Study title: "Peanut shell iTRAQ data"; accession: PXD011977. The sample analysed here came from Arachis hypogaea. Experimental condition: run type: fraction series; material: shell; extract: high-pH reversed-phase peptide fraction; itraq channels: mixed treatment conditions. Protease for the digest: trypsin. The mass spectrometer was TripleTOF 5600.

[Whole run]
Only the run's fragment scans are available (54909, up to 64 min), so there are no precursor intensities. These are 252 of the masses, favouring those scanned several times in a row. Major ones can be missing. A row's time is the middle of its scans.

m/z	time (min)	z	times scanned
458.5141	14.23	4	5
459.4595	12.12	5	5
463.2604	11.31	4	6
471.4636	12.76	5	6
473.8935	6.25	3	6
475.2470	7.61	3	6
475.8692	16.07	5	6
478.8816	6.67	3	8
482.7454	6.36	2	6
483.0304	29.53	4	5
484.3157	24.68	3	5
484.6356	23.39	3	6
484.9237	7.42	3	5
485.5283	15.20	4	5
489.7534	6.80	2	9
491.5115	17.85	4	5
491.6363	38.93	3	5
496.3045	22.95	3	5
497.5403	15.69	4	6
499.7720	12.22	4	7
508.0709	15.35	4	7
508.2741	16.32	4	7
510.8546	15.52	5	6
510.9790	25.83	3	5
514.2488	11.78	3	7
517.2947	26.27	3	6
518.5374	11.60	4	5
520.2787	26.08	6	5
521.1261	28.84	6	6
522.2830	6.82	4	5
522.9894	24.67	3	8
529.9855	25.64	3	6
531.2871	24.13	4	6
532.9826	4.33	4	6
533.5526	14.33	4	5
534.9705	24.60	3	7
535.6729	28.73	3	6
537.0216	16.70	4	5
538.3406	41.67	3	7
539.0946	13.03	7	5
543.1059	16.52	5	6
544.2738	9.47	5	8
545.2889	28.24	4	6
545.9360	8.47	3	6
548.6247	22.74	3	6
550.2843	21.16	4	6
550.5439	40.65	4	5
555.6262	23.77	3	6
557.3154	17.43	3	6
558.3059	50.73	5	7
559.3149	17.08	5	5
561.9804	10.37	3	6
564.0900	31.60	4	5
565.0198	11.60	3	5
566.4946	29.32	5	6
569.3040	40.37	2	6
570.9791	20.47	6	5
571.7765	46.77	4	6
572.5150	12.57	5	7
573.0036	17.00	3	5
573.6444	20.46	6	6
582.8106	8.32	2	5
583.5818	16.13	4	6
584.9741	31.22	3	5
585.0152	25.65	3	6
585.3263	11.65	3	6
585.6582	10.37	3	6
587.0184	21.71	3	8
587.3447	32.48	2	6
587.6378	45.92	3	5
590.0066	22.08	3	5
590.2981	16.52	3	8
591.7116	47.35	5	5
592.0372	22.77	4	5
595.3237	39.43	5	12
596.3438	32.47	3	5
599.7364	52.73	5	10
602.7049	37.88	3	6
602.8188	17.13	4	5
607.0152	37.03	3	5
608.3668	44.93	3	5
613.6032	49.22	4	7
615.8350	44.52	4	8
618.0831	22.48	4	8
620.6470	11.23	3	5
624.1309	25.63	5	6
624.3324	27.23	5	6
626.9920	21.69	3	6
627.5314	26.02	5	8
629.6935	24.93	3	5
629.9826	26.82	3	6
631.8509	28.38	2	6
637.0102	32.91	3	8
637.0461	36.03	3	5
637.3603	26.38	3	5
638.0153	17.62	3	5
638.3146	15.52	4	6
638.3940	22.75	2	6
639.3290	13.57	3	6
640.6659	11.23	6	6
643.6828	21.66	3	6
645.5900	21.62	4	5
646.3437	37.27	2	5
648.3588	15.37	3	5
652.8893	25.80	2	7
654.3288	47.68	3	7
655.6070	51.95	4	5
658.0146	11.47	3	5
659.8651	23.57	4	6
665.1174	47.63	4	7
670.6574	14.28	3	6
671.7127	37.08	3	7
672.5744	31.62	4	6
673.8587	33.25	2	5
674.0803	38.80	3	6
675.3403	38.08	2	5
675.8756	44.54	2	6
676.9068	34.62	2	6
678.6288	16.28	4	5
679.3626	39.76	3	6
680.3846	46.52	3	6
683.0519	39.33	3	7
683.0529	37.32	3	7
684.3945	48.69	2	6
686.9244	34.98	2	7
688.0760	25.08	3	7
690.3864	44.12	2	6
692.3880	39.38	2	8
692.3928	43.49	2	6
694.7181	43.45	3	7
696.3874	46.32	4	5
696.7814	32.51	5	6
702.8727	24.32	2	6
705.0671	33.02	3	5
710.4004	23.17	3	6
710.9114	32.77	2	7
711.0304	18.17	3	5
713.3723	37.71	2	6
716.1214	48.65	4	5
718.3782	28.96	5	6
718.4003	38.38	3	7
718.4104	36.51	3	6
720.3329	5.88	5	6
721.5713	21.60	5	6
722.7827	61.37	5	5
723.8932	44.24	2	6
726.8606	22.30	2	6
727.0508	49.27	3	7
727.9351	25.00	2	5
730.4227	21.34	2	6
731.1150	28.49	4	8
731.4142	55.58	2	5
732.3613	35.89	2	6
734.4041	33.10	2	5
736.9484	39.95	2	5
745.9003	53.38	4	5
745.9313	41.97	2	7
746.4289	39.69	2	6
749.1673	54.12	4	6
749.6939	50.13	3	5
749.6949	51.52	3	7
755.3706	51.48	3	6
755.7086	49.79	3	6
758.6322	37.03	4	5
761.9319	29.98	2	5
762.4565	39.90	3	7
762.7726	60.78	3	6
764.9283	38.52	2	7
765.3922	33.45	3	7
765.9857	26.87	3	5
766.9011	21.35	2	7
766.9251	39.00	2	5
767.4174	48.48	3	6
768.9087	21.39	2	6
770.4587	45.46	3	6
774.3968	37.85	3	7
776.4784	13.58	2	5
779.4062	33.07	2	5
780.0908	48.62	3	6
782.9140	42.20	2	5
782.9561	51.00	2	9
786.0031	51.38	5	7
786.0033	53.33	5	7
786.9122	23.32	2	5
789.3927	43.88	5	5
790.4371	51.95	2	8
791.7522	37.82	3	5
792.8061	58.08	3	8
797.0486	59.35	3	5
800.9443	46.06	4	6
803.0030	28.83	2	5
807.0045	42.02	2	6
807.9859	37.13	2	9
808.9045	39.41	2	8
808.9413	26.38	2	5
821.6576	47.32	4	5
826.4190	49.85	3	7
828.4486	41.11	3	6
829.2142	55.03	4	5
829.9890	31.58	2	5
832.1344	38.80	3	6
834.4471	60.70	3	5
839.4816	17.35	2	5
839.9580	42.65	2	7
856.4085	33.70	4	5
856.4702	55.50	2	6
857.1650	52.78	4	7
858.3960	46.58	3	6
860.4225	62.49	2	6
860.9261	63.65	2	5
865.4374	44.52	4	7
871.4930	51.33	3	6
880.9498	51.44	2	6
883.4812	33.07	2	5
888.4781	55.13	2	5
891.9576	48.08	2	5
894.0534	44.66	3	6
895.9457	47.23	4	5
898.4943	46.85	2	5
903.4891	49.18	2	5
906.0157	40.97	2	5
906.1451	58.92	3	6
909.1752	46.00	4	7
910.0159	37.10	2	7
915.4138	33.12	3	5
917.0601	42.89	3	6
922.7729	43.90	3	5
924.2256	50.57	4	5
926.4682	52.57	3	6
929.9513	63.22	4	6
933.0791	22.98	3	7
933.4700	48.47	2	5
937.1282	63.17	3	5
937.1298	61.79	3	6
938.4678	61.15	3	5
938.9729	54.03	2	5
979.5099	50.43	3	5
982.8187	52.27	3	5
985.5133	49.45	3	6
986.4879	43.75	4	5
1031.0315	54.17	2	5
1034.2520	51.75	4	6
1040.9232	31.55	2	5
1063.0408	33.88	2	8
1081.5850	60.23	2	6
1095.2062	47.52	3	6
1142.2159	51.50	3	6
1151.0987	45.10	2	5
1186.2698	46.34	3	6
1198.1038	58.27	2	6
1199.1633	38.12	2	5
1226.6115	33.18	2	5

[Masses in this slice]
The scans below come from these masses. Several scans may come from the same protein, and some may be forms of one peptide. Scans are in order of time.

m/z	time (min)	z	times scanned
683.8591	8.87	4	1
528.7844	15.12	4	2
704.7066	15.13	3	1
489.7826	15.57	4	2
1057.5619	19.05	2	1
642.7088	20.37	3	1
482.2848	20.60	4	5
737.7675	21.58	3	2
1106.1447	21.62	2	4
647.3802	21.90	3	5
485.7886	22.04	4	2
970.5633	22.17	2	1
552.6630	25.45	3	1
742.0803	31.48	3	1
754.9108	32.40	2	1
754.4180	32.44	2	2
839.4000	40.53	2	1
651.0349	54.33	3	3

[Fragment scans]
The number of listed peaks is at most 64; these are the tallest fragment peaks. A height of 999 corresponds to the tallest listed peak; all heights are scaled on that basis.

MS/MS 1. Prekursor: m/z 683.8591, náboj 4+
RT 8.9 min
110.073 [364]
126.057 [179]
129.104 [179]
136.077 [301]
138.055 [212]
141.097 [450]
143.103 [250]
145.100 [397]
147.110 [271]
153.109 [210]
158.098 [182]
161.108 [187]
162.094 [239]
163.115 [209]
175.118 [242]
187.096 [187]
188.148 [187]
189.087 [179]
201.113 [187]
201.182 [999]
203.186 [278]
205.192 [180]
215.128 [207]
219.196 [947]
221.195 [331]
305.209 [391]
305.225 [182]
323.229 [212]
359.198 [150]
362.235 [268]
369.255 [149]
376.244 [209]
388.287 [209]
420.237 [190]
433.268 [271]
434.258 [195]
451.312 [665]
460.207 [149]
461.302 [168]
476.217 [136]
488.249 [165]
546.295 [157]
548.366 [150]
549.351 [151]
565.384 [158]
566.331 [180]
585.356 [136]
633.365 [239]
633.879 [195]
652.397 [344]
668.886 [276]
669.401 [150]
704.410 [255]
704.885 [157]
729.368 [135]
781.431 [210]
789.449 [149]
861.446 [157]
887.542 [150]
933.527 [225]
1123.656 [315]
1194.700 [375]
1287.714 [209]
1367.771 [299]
Possible identities:
* (itraq8)-K(itraq8)GEEAAAAAAEGGTEESNK(itraq8) | 0.99
Protein: HMA domain-containing protein (Ahy_B03g063996, A0A444ZZ03)
Identified fragments:
451.312	y1
305.209	whole tag
1194.700	b6
652.397	y3
1123.656	b5
668.886	b8^2
704.410	b9^2
633.365	b7^2
781.431	y4
369.255	b1^2

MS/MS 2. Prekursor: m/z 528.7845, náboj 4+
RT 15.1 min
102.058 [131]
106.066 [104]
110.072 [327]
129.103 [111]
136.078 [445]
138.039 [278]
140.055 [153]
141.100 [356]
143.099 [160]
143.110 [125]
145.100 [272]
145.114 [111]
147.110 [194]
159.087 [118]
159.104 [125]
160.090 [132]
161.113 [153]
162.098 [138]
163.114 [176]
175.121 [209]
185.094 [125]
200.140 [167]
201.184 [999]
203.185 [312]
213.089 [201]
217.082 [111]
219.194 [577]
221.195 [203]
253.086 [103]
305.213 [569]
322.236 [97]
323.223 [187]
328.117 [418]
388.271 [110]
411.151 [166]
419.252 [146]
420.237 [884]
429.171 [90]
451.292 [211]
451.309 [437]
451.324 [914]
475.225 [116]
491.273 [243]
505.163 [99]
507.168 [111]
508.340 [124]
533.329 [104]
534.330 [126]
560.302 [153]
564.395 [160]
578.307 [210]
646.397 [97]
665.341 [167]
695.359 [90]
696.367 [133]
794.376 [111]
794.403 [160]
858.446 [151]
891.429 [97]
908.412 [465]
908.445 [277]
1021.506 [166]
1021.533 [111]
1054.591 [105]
Possible identities:
* (itraq8)-DASSENIVPDDTIK(itraq8) | 0.99
Protein: dolichyl-diphosphooligosaccharide--protein glycotransferase (Ahy_B04g069046, A0A444ZBI0)
Identified fragments:
451.324	y1
420.237	b1
305.213	whole tag
908.412	b6
491.273	b2
578.307	b3
665.341	b4
1021.506	b7
564.395	y2
560.302	b3-18
794.376	b5

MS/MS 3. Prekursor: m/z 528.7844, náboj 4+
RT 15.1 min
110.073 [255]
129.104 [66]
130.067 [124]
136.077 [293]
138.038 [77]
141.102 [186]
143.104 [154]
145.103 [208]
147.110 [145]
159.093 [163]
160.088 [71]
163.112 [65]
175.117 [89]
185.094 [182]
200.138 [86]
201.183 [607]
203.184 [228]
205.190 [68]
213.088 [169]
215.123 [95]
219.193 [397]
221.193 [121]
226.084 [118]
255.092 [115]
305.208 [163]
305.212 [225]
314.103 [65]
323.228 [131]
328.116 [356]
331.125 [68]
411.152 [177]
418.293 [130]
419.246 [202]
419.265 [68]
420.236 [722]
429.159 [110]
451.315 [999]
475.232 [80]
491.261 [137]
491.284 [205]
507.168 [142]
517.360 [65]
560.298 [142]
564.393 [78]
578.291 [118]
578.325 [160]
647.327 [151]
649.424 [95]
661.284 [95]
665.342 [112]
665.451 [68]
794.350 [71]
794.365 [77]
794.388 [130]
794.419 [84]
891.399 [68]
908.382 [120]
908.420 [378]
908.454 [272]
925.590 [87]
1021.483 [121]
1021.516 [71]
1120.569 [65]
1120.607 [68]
Same precursor as scan 2 and at about the same time. Recurring here: scan 2's b1, b2, b4, b5, b6, b7, y1 and y2.
Possible identities:
* (itraq8)-DASSENIVPDDTIK(itraq8) | 0.99
Protein: dolichyl-diphosphooligosaccharide--protein glycotransferase (Ahy_B04g069046, A0A444ZBI0)
Identified fragments:
451.315	y1
420.236	b1
908.420	b6
328.116	internal-PDD
305.212	whole tag
491.284	b2
647.327	b4-18
560.298	b3-18
794.388	b5
665.342	b4
429.159	internal-PDDT
564.393	y2
1021.516	b7
891.399	b6-17
665.451	y3
331.125	internal-SEN
1120.569	b8

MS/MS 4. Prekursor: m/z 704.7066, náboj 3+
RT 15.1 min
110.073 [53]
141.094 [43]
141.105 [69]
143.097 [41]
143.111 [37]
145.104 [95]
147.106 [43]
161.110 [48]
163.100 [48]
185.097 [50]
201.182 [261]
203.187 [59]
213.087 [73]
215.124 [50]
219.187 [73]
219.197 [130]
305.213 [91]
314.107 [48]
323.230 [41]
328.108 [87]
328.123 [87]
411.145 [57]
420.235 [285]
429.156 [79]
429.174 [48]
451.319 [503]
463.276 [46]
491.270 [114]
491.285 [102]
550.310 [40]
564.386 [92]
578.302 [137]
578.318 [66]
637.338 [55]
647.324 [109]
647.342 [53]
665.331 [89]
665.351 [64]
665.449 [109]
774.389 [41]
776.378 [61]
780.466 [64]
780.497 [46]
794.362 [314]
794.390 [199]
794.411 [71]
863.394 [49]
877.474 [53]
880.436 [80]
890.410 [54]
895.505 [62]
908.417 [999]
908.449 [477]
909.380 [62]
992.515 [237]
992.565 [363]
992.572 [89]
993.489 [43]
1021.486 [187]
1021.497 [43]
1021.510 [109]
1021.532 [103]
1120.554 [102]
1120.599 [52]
Same neutral mass as scan 3, at another charge and at about the same time. Recurring here: that scan's b1, b4, b5, b6, b7, y1 and y3.
Possible identities:
* (itraq8)-DASSENIVPDDTIK(itraq8) | 0.99
Protein: dolichyl-diphosphooligosaccharide--protein glycotransferase (Ahy_B04g069046, A0A444ZBI0)
Identified fragments:
908.417	b6
451.319	y1
992.565	y6
420.235	b1
794.390	b5
578.302	b3
491.270	b2
665.449	y3
647.324	b4-18
1021.510	b7
305.213	whole tag
665.331	b4
880.436	a6
213.087	internal-PD
780.466	y4
895.505	y5
776.378	b5-18
890.410	b6-18
1120.599	b8
463.276	a2
550.310	a3

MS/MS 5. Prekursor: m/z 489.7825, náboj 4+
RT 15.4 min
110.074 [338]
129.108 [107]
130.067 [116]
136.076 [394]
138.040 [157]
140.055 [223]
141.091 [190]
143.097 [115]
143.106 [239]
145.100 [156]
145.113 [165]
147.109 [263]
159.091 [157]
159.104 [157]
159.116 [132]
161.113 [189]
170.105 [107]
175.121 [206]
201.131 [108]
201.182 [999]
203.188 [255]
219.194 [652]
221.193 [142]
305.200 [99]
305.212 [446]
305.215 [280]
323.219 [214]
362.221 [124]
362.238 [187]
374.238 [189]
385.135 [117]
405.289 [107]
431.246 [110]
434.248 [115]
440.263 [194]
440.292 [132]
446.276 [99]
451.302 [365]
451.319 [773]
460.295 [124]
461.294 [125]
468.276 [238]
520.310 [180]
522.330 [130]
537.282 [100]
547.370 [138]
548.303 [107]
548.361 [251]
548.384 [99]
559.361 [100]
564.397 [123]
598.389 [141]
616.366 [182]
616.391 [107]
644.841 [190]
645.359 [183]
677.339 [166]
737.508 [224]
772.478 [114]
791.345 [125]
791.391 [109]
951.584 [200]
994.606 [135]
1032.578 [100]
Possible identities:
* (itraq8)-K(itraq8)VDM(ox)LEGVSVVR | 0.90
Protein: Large ribosomal subunit protein uL6 alpha-beta domain-containing protein (Ahy_A04g020925, A0A445DIT9)
Identified fragments:
305.215	whole tag
737.508	b1
175.121	y1
616.366	y6
460.295	y4
559.361	y5

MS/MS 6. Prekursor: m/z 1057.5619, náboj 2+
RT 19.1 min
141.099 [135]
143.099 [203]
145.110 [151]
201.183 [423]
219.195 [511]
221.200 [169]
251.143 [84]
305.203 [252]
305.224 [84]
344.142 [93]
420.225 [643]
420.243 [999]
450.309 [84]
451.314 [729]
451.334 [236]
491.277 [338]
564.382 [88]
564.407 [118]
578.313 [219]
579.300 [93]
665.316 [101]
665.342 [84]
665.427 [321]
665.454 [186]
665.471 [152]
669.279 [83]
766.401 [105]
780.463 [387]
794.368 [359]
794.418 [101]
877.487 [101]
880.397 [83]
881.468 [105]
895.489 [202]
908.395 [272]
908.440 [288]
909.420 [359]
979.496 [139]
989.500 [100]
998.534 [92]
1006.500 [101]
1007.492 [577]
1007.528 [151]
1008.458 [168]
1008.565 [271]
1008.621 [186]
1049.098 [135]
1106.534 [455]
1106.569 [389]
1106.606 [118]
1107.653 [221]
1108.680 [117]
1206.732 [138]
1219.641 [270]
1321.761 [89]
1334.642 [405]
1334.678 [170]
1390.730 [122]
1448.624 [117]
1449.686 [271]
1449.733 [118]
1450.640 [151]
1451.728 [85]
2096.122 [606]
Possible identities:
* (itraq8)-DASSENIVPDDTIK(itraq8) at M+2 | 0.85
* (itraq8)-DASSEN(deam)IVPDDTIK(itraq8) at M+1 | 0.10
* (itraq8)-DASSENVIPDDTIK(itraq8) at M+2 | 0.05
Protein: dolichyl-diphosphooligosaccharide--protein glycotransferase (Ahy_B04g069046, A0A444ZBI0)
Identified fragments (first sequence):
420.243	b1
451.314	y1
780.463	y4
794.368	b5
491.277	b2
908.440	b6
578.313	b3
895.489	y5
665.454	y3
564.407	y2
877.487	y5-18
665.342	b4

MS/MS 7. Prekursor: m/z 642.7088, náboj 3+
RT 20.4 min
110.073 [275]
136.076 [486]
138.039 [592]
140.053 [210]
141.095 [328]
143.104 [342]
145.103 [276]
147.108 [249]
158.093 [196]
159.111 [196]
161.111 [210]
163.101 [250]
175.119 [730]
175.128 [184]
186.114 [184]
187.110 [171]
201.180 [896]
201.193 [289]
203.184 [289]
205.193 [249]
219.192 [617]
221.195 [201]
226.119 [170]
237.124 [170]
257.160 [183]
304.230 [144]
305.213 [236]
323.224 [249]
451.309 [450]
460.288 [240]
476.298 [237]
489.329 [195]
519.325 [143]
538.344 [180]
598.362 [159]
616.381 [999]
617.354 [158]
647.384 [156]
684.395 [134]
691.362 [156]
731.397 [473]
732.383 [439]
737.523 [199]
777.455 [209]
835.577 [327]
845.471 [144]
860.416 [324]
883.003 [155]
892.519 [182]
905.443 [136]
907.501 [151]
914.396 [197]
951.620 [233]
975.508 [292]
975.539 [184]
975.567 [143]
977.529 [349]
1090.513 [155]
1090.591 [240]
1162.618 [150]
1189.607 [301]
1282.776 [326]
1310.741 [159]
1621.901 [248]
Possible identities:
* (itraq8)-K(itraq8)VDMLDGVSVVR | 0.99
Protein: a variant or close relative of Large ribosomal subunit protein uL6 alpha-beta domain-containing protein (Ahy_A04g020925, A0A445DIT9)
Identified fragments:
616.381	y6
175.119	y1
731.397	y7
1189.607	y11
460.288	y4
305.213	whole tag
951.620	b3
777.455	b9^2
737.523	b1
158.093	y1-17
975.539	y9
257.160	y2-17
1310.741	b6
598.362	b5^2
684.395	b7^2

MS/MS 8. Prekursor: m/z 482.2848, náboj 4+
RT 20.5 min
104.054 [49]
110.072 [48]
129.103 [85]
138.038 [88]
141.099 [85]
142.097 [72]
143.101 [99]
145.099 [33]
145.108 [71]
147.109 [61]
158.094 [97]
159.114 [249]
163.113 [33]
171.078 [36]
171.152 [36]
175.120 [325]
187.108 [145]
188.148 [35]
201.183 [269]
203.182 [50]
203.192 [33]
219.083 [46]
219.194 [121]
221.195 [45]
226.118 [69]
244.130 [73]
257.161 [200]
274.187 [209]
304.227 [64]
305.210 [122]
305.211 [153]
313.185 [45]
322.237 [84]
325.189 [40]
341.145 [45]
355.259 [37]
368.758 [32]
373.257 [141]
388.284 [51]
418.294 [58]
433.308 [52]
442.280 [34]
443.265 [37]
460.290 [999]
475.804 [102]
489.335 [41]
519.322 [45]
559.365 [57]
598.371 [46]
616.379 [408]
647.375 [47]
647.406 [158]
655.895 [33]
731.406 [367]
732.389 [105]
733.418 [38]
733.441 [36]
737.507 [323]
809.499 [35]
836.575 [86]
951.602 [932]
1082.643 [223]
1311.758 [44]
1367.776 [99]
Same neutral mass as scan 7, at another charge and at about the same time. Recurring here: that scan's b1, b3, b5^2, y1, y4, y6 and y7.
Possible identities:
* (itraq8)-K(itraq8)VDMLDGVSVVR | 0.99
Protein: a variant or close relative of Large ribosomal subunit protein uL6 alpha-beta domain-containing protein (Ahy_A04g020925, A0A445DIT9)
Identified fragments:
460.290	y4
951.602	b3
616.379	y6
731.406	y7
175.120	y1
737.507	b1
159.114	internal-VS-28
1082.643	b4
274.187	y2
257.161	y2-17
305.211	whole tag
187.108	internal-VS
373.257	y3
1367.776	b7
158.094	y1-17
836.575	b2
244.130	internal-GVS
226.118	internal-GVS-18
559.365	y5
104.054	imm. M
647.375	b6-17^2
598.371	b5^2
443.265	y4-17
442.280	y4-18
655.895	b6^2

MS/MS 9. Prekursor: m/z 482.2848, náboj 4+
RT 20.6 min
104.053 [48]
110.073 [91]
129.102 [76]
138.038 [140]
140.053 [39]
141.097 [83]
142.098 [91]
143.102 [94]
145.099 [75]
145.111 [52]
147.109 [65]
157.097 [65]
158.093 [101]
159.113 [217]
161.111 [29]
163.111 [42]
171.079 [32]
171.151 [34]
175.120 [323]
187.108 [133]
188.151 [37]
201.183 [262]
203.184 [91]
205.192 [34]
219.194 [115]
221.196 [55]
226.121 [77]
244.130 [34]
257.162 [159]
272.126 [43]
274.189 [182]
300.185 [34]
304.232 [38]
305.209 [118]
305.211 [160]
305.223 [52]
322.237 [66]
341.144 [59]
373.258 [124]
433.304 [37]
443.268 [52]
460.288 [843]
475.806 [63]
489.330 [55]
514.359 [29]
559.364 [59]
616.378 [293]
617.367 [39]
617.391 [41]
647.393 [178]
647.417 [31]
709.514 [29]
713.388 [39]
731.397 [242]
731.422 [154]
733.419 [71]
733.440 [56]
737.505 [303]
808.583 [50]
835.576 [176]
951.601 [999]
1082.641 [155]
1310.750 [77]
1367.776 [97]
The same precursor as scan 8 and at about the same time. Recurring here: that scan's b7, y1, y2, y3, y4, y5, y6 and y7.
Possible identities:
* (itraq8)-K(itraq8)VDMLDGVSVVR | 0.99
Protein: a variant or close relative of Large ribosomal subunit protein uL6 alpha-beta domain-containing protein (Ahy_A04g020925, A0A445DIT9)
Identified fragments:
951.601	b3
460.288	y4
175.120	y1
737.505	b1
616.378	y6
731.397	y7
159.113	internal-VS-28
274.189	y2
305.211	whole tag
257.162	y2-17
1082.641	b4
187.108	internal-VS
373.258	y3
158.093	y1-17
1367.776	b7
1310.750	b6
129.102	internal-GV-28
157.097	internal-GV
559.364	y5
443.268	y4-17
808.583	a2
104.053	imm. M
713.388	y7-18
244.130	internal-GVS
300.185	y6-17^2
709.514	a1

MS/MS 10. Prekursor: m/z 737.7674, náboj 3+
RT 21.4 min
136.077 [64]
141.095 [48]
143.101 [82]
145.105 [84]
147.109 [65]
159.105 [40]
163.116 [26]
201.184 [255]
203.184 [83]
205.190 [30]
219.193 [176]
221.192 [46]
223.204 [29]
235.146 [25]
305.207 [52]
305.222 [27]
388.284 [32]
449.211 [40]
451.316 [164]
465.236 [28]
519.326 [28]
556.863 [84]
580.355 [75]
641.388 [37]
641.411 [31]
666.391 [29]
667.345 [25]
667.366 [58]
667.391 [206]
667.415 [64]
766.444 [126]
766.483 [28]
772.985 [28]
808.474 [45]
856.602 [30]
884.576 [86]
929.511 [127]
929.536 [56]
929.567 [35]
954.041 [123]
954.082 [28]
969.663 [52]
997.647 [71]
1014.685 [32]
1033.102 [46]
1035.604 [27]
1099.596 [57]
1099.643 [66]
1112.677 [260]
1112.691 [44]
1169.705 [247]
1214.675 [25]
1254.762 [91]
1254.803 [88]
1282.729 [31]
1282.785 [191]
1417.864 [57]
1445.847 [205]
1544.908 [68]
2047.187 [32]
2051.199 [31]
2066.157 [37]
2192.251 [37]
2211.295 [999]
Possible identities:
* (itraq8)-K(itraq8)FLDGIYVSEK(itraq8) | 0.99
Protein: Large ribosomal subunit protein uL6 alpha-beta domain-containing protein (Ahy_A04g020925, A0A445DIT9)
Identified fragments:
2211.295	precursor
1169.705	b5
667.391	y3
1445.847	b7
1282.785	b6
451.316	y1
766.444	y4
1254.803	a6
884.576	b2
580.355	y2
997.647	b3
1544.908	b8
1099.643	y7
136.077	imm. Y
1417.864	a7
929.536	y5
969.663	a3
1112.691	b4
856.602	a2
1214.675	y8

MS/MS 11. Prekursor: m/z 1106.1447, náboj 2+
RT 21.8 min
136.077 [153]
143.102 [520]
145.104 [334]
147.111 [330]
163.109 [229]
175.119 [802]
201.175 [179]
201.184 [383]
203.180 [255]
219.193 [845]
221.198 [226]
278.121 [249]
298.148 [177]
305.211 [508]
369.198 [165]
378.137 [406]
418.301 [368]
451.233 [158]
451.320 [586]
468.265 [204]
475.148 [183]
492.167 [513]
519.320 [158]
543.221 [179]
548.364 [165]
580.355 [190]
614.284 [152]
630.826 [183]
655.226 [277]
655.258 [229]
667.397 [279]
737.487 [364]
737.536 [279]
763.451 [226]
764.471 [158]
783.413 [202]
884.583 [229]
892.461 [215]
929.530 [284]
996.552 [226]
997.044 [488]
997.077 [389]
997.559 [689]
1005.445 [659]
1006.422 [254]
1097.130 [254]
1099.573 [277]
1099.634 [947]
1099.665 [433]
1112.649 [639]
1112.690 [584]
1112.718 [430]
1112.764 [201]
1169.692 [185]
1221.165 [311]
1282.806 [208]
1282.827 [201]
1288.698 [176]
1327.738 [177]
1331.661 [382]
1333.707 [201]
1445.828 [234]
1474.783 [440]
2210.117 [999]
The same neutral mass as scan 10, in a different charge state and at about the same time. Shared peaks include that scan's b4, b5, b6, y1, y2, y3, y5 and y7.
Possible identities:
* (itraq8)-K(itraq8)FLDGIYVSEK(itraq8) | 0.99
Protein: Large ribosomal subunit protein uL6 alpha-beta domain-containing protein (Ahy_A04g020925, A0A445DIT9)
Identified fragments:
1099.634	y7
451.320	y1
1112.690	b4
305.211	whole tag
1474.783	y10
929.530	y5
667.397	y3
884.583	b2
1282.806	b6
580.355	y2
1169.692	b5
1327.738	y9
136.077	imm. Y

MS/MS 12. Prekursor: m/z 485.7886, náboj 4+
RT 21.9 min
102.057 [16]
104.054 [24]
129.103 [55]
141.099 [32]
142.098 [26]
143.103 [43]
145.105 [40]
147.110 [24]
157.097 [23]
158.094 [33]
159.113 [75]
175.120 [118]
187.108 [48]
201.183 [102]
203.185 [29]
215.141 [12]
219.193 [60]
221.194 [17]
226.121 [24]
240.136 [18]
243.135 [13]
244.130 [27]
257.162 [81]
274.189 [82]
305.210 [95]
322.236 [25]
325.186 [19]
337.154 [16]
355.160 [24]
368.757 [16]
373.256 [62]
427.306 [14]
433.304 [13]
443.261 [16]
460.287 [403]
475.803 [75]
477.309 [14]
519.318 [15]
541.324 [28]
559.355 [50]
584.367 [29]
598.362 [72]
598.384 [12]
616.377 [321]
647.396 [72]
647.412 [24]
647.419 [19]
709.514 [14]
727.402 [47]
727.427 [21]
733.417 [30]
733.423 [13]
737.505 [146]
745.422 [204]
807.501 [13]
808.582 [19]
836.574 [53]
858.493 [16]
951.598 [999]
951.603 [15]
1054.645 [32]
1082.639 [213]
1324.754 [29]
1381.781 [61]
Against scan 5, the neutral mass is about 15.98 Da lighter. The peaks in common include that scan's b1, y1, y4, y5 and y6.
Possible identities:
* (itraq8)-K(itraq8)VDMLEGVSVVR | 0.99
Protein: Large ribosomal subunit protein uL6 alpha-beta domain-containing protein (Ahy_A04g020925, A0A445DIT9)
Identified fragments:
460.287	y4
616.377	y6
1082.639	b4
745.422	y7
737.505	b1
175.120	y1
305.210	whole tag
274.189	y2
257.162	y2-17
159.113	internal-VS-28
598.362	b5^2
373.256	y3
1381.781	b7
836.574	b2
559.355	y5
187.108	internal-VS
727.402	y7-18
158.094	y1-17
1054.645	a4
1324.754	b6
244.130	internal-GVS
104.054	imm. M
157.097	internal-GV
808.582	a2
858.493	y8
443.261	y4-17
951.603	b3
709.514	a1

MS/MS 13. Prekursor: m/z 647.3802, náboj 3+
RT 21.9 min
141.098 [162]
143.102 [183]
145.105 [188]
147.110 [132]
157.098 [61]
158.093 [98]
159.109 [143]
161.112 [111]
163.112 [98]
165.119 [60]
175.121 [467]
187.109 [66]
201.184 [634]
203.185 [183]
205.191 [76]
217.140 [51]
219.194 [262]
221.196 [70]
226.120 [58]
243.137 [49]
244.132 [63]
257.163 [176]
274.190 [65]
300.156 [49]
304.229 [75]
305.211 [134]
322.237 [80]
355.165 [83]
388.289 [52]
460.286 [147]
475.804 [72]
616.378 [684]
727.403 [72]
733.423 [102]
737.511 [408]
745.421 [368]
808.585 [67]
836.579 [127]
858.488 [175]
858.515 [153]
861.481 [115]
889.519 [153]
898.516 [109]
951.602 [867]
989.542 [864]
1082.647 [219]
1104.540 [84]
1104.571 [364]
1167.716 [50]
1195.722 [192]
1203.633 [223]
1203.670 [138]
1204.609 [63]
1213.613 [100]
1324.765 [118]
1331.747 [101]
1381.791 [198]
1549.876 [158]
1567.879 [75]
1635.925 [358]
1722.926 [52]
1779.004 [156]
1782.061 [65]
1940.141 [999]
The same neutral mass as scan 12, at another charge and at about the same time. The peaks in common include that scan's b4, b6, b7, y1, y2, y4, y6 and y7.
Possible identities:
* (itraq8)-K(itraq8)VDMLEGVSVVR | 0.99
Protein: Large ribosomal subunit protein uL6 alpha-beta domain-containing protein (Ahy_A04g020925, A0A445DIT9)
Identified fragments:
1940.141	precursor
951.602	b3
989.542	y9
616.378	y6
175.121	y1
737.511	b1
745.421	y7
1104.571	y10
1203.633	y11
1082.647	b4
1381.791	b7
1195.722	b5
257.163	y2-17
1549.876	b9-18
858.515	y8
460.286	y4
305.211	whole tag
836.579	b2
1324.765	b6
158.093	y1-17
1567.879	b9
727.403	y7-18
808.585	a2
187.109	internal-VS
274.190	y2
157.098	internal-GV
300.156	internal-LEG

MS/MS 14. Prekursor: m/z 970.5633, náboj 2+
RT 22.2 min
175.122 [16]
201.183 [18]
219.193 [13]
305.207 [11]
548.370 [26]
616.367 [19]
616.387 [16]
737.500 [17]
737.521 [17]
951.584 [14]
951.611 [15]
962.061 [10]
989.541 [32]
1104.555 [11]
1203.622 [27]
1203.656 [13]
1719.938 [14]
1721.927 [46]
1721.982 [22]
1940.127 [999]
The same neutral mass as scan 13, at another charge and at about the same time. The peaks in common include that scan's b1, b3, y1, y6, y9 and y11.
Possible identities:
* (itraq8)-K(itraq8)VDMLEGVSVVR | 0.90
Protein: Large ribosomal subunit protein uL6 alpha-beta domain-containing protein (Ahy_A04g020925, A0A445DIT9)
Identified fragments:
989.541	y9
737.521	b1
616.387	y6
175.122	y1
951.611	b3
1203.656	y11
962.061	precursor-17^2

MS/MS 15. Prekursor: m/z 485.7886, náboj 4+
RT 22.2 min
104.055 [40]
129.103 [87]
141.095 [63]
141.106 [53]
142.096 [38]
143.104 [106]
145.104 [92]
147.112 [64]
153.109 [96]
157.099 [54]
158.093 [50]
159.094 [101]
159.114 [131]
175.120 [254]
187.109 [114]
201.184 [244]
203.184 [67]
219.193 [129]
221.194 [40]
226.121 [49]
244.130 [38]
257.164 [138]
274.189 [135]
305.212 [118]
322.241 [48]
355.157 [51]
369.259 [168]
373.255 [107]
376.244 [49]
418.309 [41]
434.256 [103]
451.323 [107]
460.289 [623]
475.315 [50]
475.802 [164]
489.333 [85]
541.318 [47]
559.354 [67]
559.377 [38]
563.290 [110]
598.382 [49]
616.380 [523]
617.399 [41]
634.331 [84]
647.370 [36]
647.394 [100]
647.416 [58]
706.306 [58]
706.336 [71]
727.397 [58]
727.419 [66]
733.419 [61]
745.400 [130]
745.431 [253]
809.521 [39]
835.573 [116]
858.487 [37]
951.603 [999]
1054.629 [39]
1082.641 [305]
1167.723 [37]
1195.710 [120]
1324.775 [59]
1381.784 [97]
The same precursor as scan 12 and at about the same time. The peaks in common include scan 12's b7, y1, y2, y3, y4, y5, y6 and y7.
Possible identities:
* (itraq8)-K(itraq8)VDMLEGVSVVR | 0.99
Protein: Large ribosomal subunit protein uL6 alpha-beta domain-containing protein (Ahy_A04g020925, A0A445DIT9)
Identified fragments:
951.603	b3
460.289	y4
616.380	y6
1082.641	b4
175.120	y1
745.431	y7
369.259	b1^2
257.164	y2-17
274.189	y2
159.114	internal-VS-28
1195.710	b5
305.212	whole tag
187.109	internal-VS
373.255	y3
1381.784	b7
129.103	internal-GV-28
559.354	y5
727.419	y7-18
1324.775	b6
157.099	internal-GV
158.093	y1-17
598.382	b5^2
104.055	imm. M
244.130	internal-GVS

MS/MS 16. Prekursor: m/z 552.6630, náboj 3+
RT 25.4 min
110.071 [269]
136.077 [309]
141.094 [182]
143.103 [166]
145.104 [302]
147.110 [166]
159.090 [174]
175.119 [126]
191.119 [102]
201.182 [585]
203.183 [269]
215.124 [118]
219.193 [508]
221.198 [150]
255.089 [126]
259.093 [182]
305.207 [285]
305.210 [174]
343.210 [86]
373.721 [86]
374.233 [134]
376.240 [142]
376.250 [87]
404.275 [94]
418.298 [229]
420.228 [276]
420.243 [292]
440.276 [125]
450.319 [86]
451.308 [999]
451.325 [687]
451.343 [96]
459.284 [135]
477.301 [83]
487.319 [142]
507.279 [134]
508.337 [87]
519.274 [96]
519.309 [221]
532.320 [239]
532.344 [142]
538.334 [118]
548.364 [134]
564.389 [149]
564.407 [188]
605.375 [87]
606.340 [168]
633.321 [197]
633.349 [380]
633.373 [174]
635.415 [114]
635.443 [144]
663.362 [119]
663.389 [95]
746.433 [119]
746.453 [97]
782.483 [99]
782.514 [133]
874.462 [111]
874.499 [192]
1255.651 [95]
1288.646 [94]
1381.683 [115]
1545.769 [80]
Possible identities:
* (itraq8)-DVNLQFAIK(itraq8) | 0.99
Protein: DNA-directed RNA polymerase subunit beta (Ahy_A10g051073, A0A445BBG2)
Identified fragments:
451.325	y1
633.349	b3
420.243	b1
519.309	b2
874.499	b5
564.407	y2
635.443	y3
782.514	y4
746.433	b4

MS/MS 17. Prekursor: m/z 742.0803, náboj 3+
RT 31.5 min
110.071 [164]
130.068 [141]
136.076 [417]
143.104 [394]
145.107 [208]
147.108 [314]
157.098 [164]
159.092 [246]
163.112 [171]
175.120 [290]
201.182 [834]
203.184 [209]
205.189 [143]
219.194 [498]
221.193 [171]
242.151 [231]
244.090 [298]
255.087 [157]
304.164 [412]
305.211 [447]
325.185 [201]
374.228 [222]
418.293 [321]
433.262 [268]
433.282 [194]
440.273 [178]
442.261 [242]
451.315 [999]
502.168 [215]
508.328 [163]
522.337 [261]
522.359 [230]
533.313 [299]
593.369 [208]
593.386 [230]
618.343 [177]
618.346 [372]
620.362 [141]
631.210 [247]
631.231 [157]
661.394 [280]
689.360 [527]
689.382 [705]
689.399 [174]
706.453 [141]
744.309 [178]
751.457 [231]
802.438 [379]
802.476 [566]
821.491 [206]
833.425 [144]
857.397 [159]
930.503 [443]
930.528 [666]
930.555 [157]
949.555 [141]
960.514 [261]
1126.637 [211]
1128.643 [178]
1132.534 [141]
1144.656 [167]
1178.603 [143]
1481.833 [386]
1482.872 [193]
Possible identities:
* (itraq8)-QQGAIQITMQDLAAK(itraq8) | 0.99
Protein: Vesicle-fusing ATPase (Ahy_A03g017016, A0A445E4Z5)
Identified fragments:
451.315	y1
689.382	b4
930.528	b6
802.476	b5
305.211	whole tag
618.346	b3
433.262	b1
593.386	y3
522.359	y2
1126.637	b8-18
821.491	y5
1144.656	b8
949.555	y6

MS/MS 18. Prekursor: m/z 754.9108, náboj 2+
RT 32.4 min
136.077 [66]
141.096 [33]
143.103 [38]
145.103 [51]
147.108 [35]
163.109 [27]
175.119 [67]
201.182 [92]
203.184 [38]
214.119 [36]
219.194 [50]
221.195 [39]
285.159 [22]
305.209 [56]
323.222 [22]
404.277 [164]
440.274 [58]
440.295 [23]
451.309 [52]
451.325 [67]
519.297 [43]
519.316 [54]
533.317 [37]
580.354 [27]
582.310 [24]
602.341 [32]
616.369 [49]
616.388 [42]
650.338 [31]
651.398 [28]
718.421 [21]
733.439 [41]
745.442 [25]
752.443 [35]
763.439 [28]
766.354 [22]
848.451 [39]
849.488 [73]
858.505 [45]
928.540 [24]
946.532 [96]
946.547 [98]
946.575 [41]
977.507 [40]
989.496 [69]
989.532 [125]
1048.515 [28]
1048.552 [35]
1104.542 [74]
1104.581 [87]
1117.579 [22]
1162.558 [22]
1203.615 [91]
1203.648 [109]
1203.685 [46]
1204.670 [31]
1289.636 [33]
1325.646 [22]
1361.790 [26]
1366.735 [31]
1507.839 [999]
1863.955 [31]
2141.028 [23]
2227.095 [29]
Possible identities:
* (itraq8)-VDMLEGVSVVR at M+1 | 0.90
Protein: Large ribosomal subunit protein uL6 alpha-beta domain-containing protein (Ahy_A04g020925, A0A445DIT9)
Identified fragments:
1507.839	precursor
404.277	b1
989.532	y9
1104.581	y10
175.119	y1
305.209	whole tag
519.316	b2
616.369	y6
858.505	y8
1048.552	b7
650.338	b3
763.439	b4
1117.579	b8-18

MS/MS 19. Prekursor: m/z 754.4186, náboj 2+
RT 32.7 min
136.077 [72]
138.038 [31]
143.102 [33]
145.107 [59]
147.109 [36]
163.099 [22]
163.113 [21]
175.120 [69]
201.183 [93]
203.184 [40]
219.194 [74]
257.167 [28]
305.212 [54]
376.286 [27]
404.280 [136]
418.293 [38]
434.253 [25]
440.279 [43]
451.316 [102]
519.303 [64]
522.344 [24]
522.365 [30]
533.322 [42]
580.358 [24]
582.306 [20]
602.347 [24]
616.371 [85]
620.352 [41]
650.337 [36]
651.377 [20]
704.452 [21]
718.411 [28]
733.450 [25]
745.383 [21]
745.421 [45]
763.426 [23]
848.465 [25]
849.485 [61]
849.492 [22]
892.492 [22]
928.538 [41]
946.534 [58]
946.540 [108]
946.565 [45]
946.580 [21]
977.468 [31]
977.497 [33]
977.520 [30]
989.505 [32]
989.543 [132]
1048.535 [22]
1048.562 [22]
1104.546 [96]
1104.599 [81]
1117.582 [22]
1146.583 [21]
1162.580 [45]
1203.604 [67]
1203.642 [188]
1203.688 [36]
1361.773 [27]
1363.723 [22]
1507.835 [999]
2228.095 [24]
Against scan 13, this peptide measures about 432.30 Da lighter. Shared peaks include that scan's y1, y6, y7 and y9. Shifted by that mass: that scan's b2 to 404.280 (b1 here), b3 to 519.303 (b2 here), b4 to 650.337 (b3 here), b5 to 763.426 (b4 here).
Possible identities:
* (itraq8)-VDMLEGVSVVR | 0.99
Protein: Large ribosomal subunit protein uL6 alpha-beta domain-containing protein (Ahy_A04g020925, A0A445DIT9)
Identified fragments:
1507.835	precursor
404.280	b1
989.543	y9
616.371	y6
175.120	y1
519.303	b2
305.212	whole tag
745.421	y7
650.337	b3
376.286	a1
763.426	b4
892.492	b5
1048.562	b7
1117.582	b8-18

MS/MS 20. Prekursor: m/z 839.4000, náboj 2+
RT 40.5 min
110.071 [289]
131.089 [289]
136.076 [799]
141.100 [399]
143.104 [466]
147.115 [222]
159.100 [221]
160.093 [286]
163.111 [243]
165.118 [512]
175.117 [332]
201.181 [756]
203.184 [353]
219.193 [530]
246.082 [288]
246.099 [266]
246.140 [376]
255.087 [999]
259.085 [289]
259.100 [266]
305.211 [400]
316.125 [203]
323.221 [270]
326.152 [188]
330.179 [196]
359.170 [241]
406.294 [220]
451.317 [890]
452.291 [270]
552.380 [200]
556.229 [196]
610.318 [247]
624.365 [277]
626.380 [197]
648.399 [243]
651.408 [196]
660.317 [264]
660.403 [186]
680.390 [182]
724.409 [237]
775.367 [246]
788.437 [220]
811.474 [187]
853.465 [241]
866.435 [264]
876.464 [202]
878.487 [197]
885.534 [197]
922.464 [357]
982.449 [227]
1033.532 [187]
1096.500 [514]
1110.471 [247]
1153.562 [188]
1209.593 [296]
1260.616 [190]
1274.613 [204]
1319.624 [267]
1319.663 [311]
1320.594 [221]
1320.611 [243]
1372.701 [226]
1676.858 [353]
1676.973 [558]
Possible identities: no peptide assigned

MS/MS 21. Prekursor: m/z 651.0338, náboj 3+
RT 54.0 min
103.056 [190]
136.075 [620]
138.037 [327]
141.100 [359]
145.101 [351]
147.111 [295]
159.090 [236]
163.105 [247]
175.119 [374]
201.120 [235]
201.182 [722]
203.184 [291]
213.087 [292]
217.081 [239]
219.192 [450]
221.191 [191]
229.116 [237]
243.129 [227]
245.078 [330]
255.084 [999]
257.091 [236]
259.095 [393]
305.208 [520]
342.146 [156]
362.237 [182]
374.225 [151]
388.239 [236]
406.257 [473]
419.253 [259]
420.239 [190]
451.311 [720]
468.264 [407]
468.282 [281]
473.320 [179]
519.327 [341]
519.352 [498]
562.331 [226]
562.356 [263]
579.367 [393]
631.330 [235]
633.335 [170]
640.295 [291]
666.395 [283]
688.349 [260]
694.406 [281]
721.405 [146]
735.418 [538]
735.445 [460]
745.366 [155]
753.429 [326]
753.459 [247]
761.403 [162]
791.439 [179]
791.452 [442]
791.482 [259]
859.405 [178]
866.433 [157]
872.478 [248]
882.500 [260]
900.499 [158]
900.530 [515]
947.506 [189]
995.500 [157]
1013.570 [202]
Possible identities:
* (itraq8)-TIFSFIFPDQK(itraq8) | 0.99
Protein: Mitochondrial outer membrane protein porin (Ahy_A05g025777, A0A445D9G4)
Identified fragments:
451.311	y1
305.208	whole tag
519.352	b2
406.257	b1
735.445	b4-18
791.452	y4
579.367	y2
694.406	y3
562.356	y2-17
882.500	b5-18
753.459	b4
900.499	b5

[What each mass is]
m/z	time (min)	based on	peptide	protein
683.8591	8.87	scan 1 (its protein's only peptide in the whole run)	(itraq8)-K(itraq8)GEEAAAAAAEGGTEESNK(itraq8)	HMA domain-containing protein (A0A444ZZ03) (rests on one peptide)
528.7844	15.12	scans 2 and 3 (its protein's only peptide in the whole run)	(itraq8)-DASSENIVPDDTIK(itraq8)	dolichyl-diphosphooligosaccharide--protein glycotransferase (A0A444ZBI0) (rests on one peptide)
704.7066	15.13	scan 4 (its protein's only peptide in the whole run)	(itraq8)-DASSENIVPDDTIK(itraq8)	dolichyl-diphosphooligosaccharide--protein glycotransferase (A0A444ZBI0) (rests on one peptide)
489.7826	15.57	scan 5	(itraq8)-K(itraq8)VDM(ox)LEGVSVVR	Large ribosomal subunit protein uL6 alpha-beta domain-containing protein (A0A445DIT9)
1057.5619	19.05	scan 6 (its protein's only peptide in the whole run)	(itraq8)-DASSENIVPDDTIK(itraq8) at M+2	dolichyl-diphosphooligosaccharide--protein glycotransferase (A0A444ZBI0) (rests on one peptide)
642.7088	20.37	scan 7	(itraq8)-K(itraq8)VDMLDGVSVVR	a variant or close relative of Large ribosomal subunit protein uL6 alpha-beta domain-containing protein (A0A445DIT9)
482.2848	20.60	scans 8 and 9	(itraq8)-K(itraq8)VDMLDGVSVVR	a variant or close relative of Large ribosomal subunit protein uL6 alpha-beta domain-containing protein (A0A445DIT9)
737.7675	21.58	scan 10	(itraq8)-K(itraq8)FLDGIYVSEK(itraq8)	Large ribosomal subunit protein uL6 alpha-beta domain-containing protein (A0A445DIT9)
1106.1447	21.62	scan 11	(itraq8)-K(itraq8)FLDGIYVSEK(itraq8)	Large ribosomal subunit protein uL6 alpha-beta domain-containing protein (A0A445DIT9)
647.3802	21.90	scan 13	(itraq8)-K(itraq8)VDMLEGVSVVR	Large ribosomal subunit protein uL6 alpha-beta domain-containing protein (A0A445DIT9)
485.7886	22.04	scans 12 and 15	(itraq8)-K(itraq8)VDMLEGVSVVR	Large ribosomal subunit protein uL6 alpha-beta domain-containing protein (A0A445DIT9)
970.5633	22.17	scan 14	(itraq8)-K(itraq8)VDMLEGVSVVR	Large ribosomal subunit protein uL6 alpha-beta domain-containing protein (A0A445DIT9)
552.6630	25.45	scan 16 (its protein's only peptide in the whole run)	(itraq8)-DVNLQFAIK(itraq8)	DNA-directed RNA polymerase subunit beta (A0A445BBG2) (rests on one peptide)
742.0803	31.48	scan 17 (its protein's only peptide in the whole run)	(itraq8)-QQGAIQITMQDLAAK(itraq8)	Vesicle-fusing ATPase (A0A445E4Z5) (rests on one peptide)
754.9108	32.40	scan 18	(itraq8)-VDMLEGVSVVR at M+1	Large ribosomal subunit protein uL6 alpha-beta domain-containing protein (A0A445DIT9)
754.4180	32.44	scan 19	(itraq8)-VDMLEGVSVVR	Large ribosomal subunit protein uL6 alpha-beta domain-containing protein (A0A445DIT9)
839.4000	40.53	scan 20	not assigned	-
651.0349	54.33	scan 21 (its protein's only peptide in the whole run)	(itraq8)-TIFSFIFPDQK(itraq8)	Mitochondrial outer membrane protein porin (A0A445D9G4) (rests on one peptide)

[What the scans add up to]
- Scans 5, 7, 8, 9, 10, 11, 12, 13, 14, 15, 18 and 19: 4 peptides of Large ribosomal subunit protein uL6 alpha-beta domain-containing protein (Ahy_A04g020925, A0A445DIT9) or of its close relatives.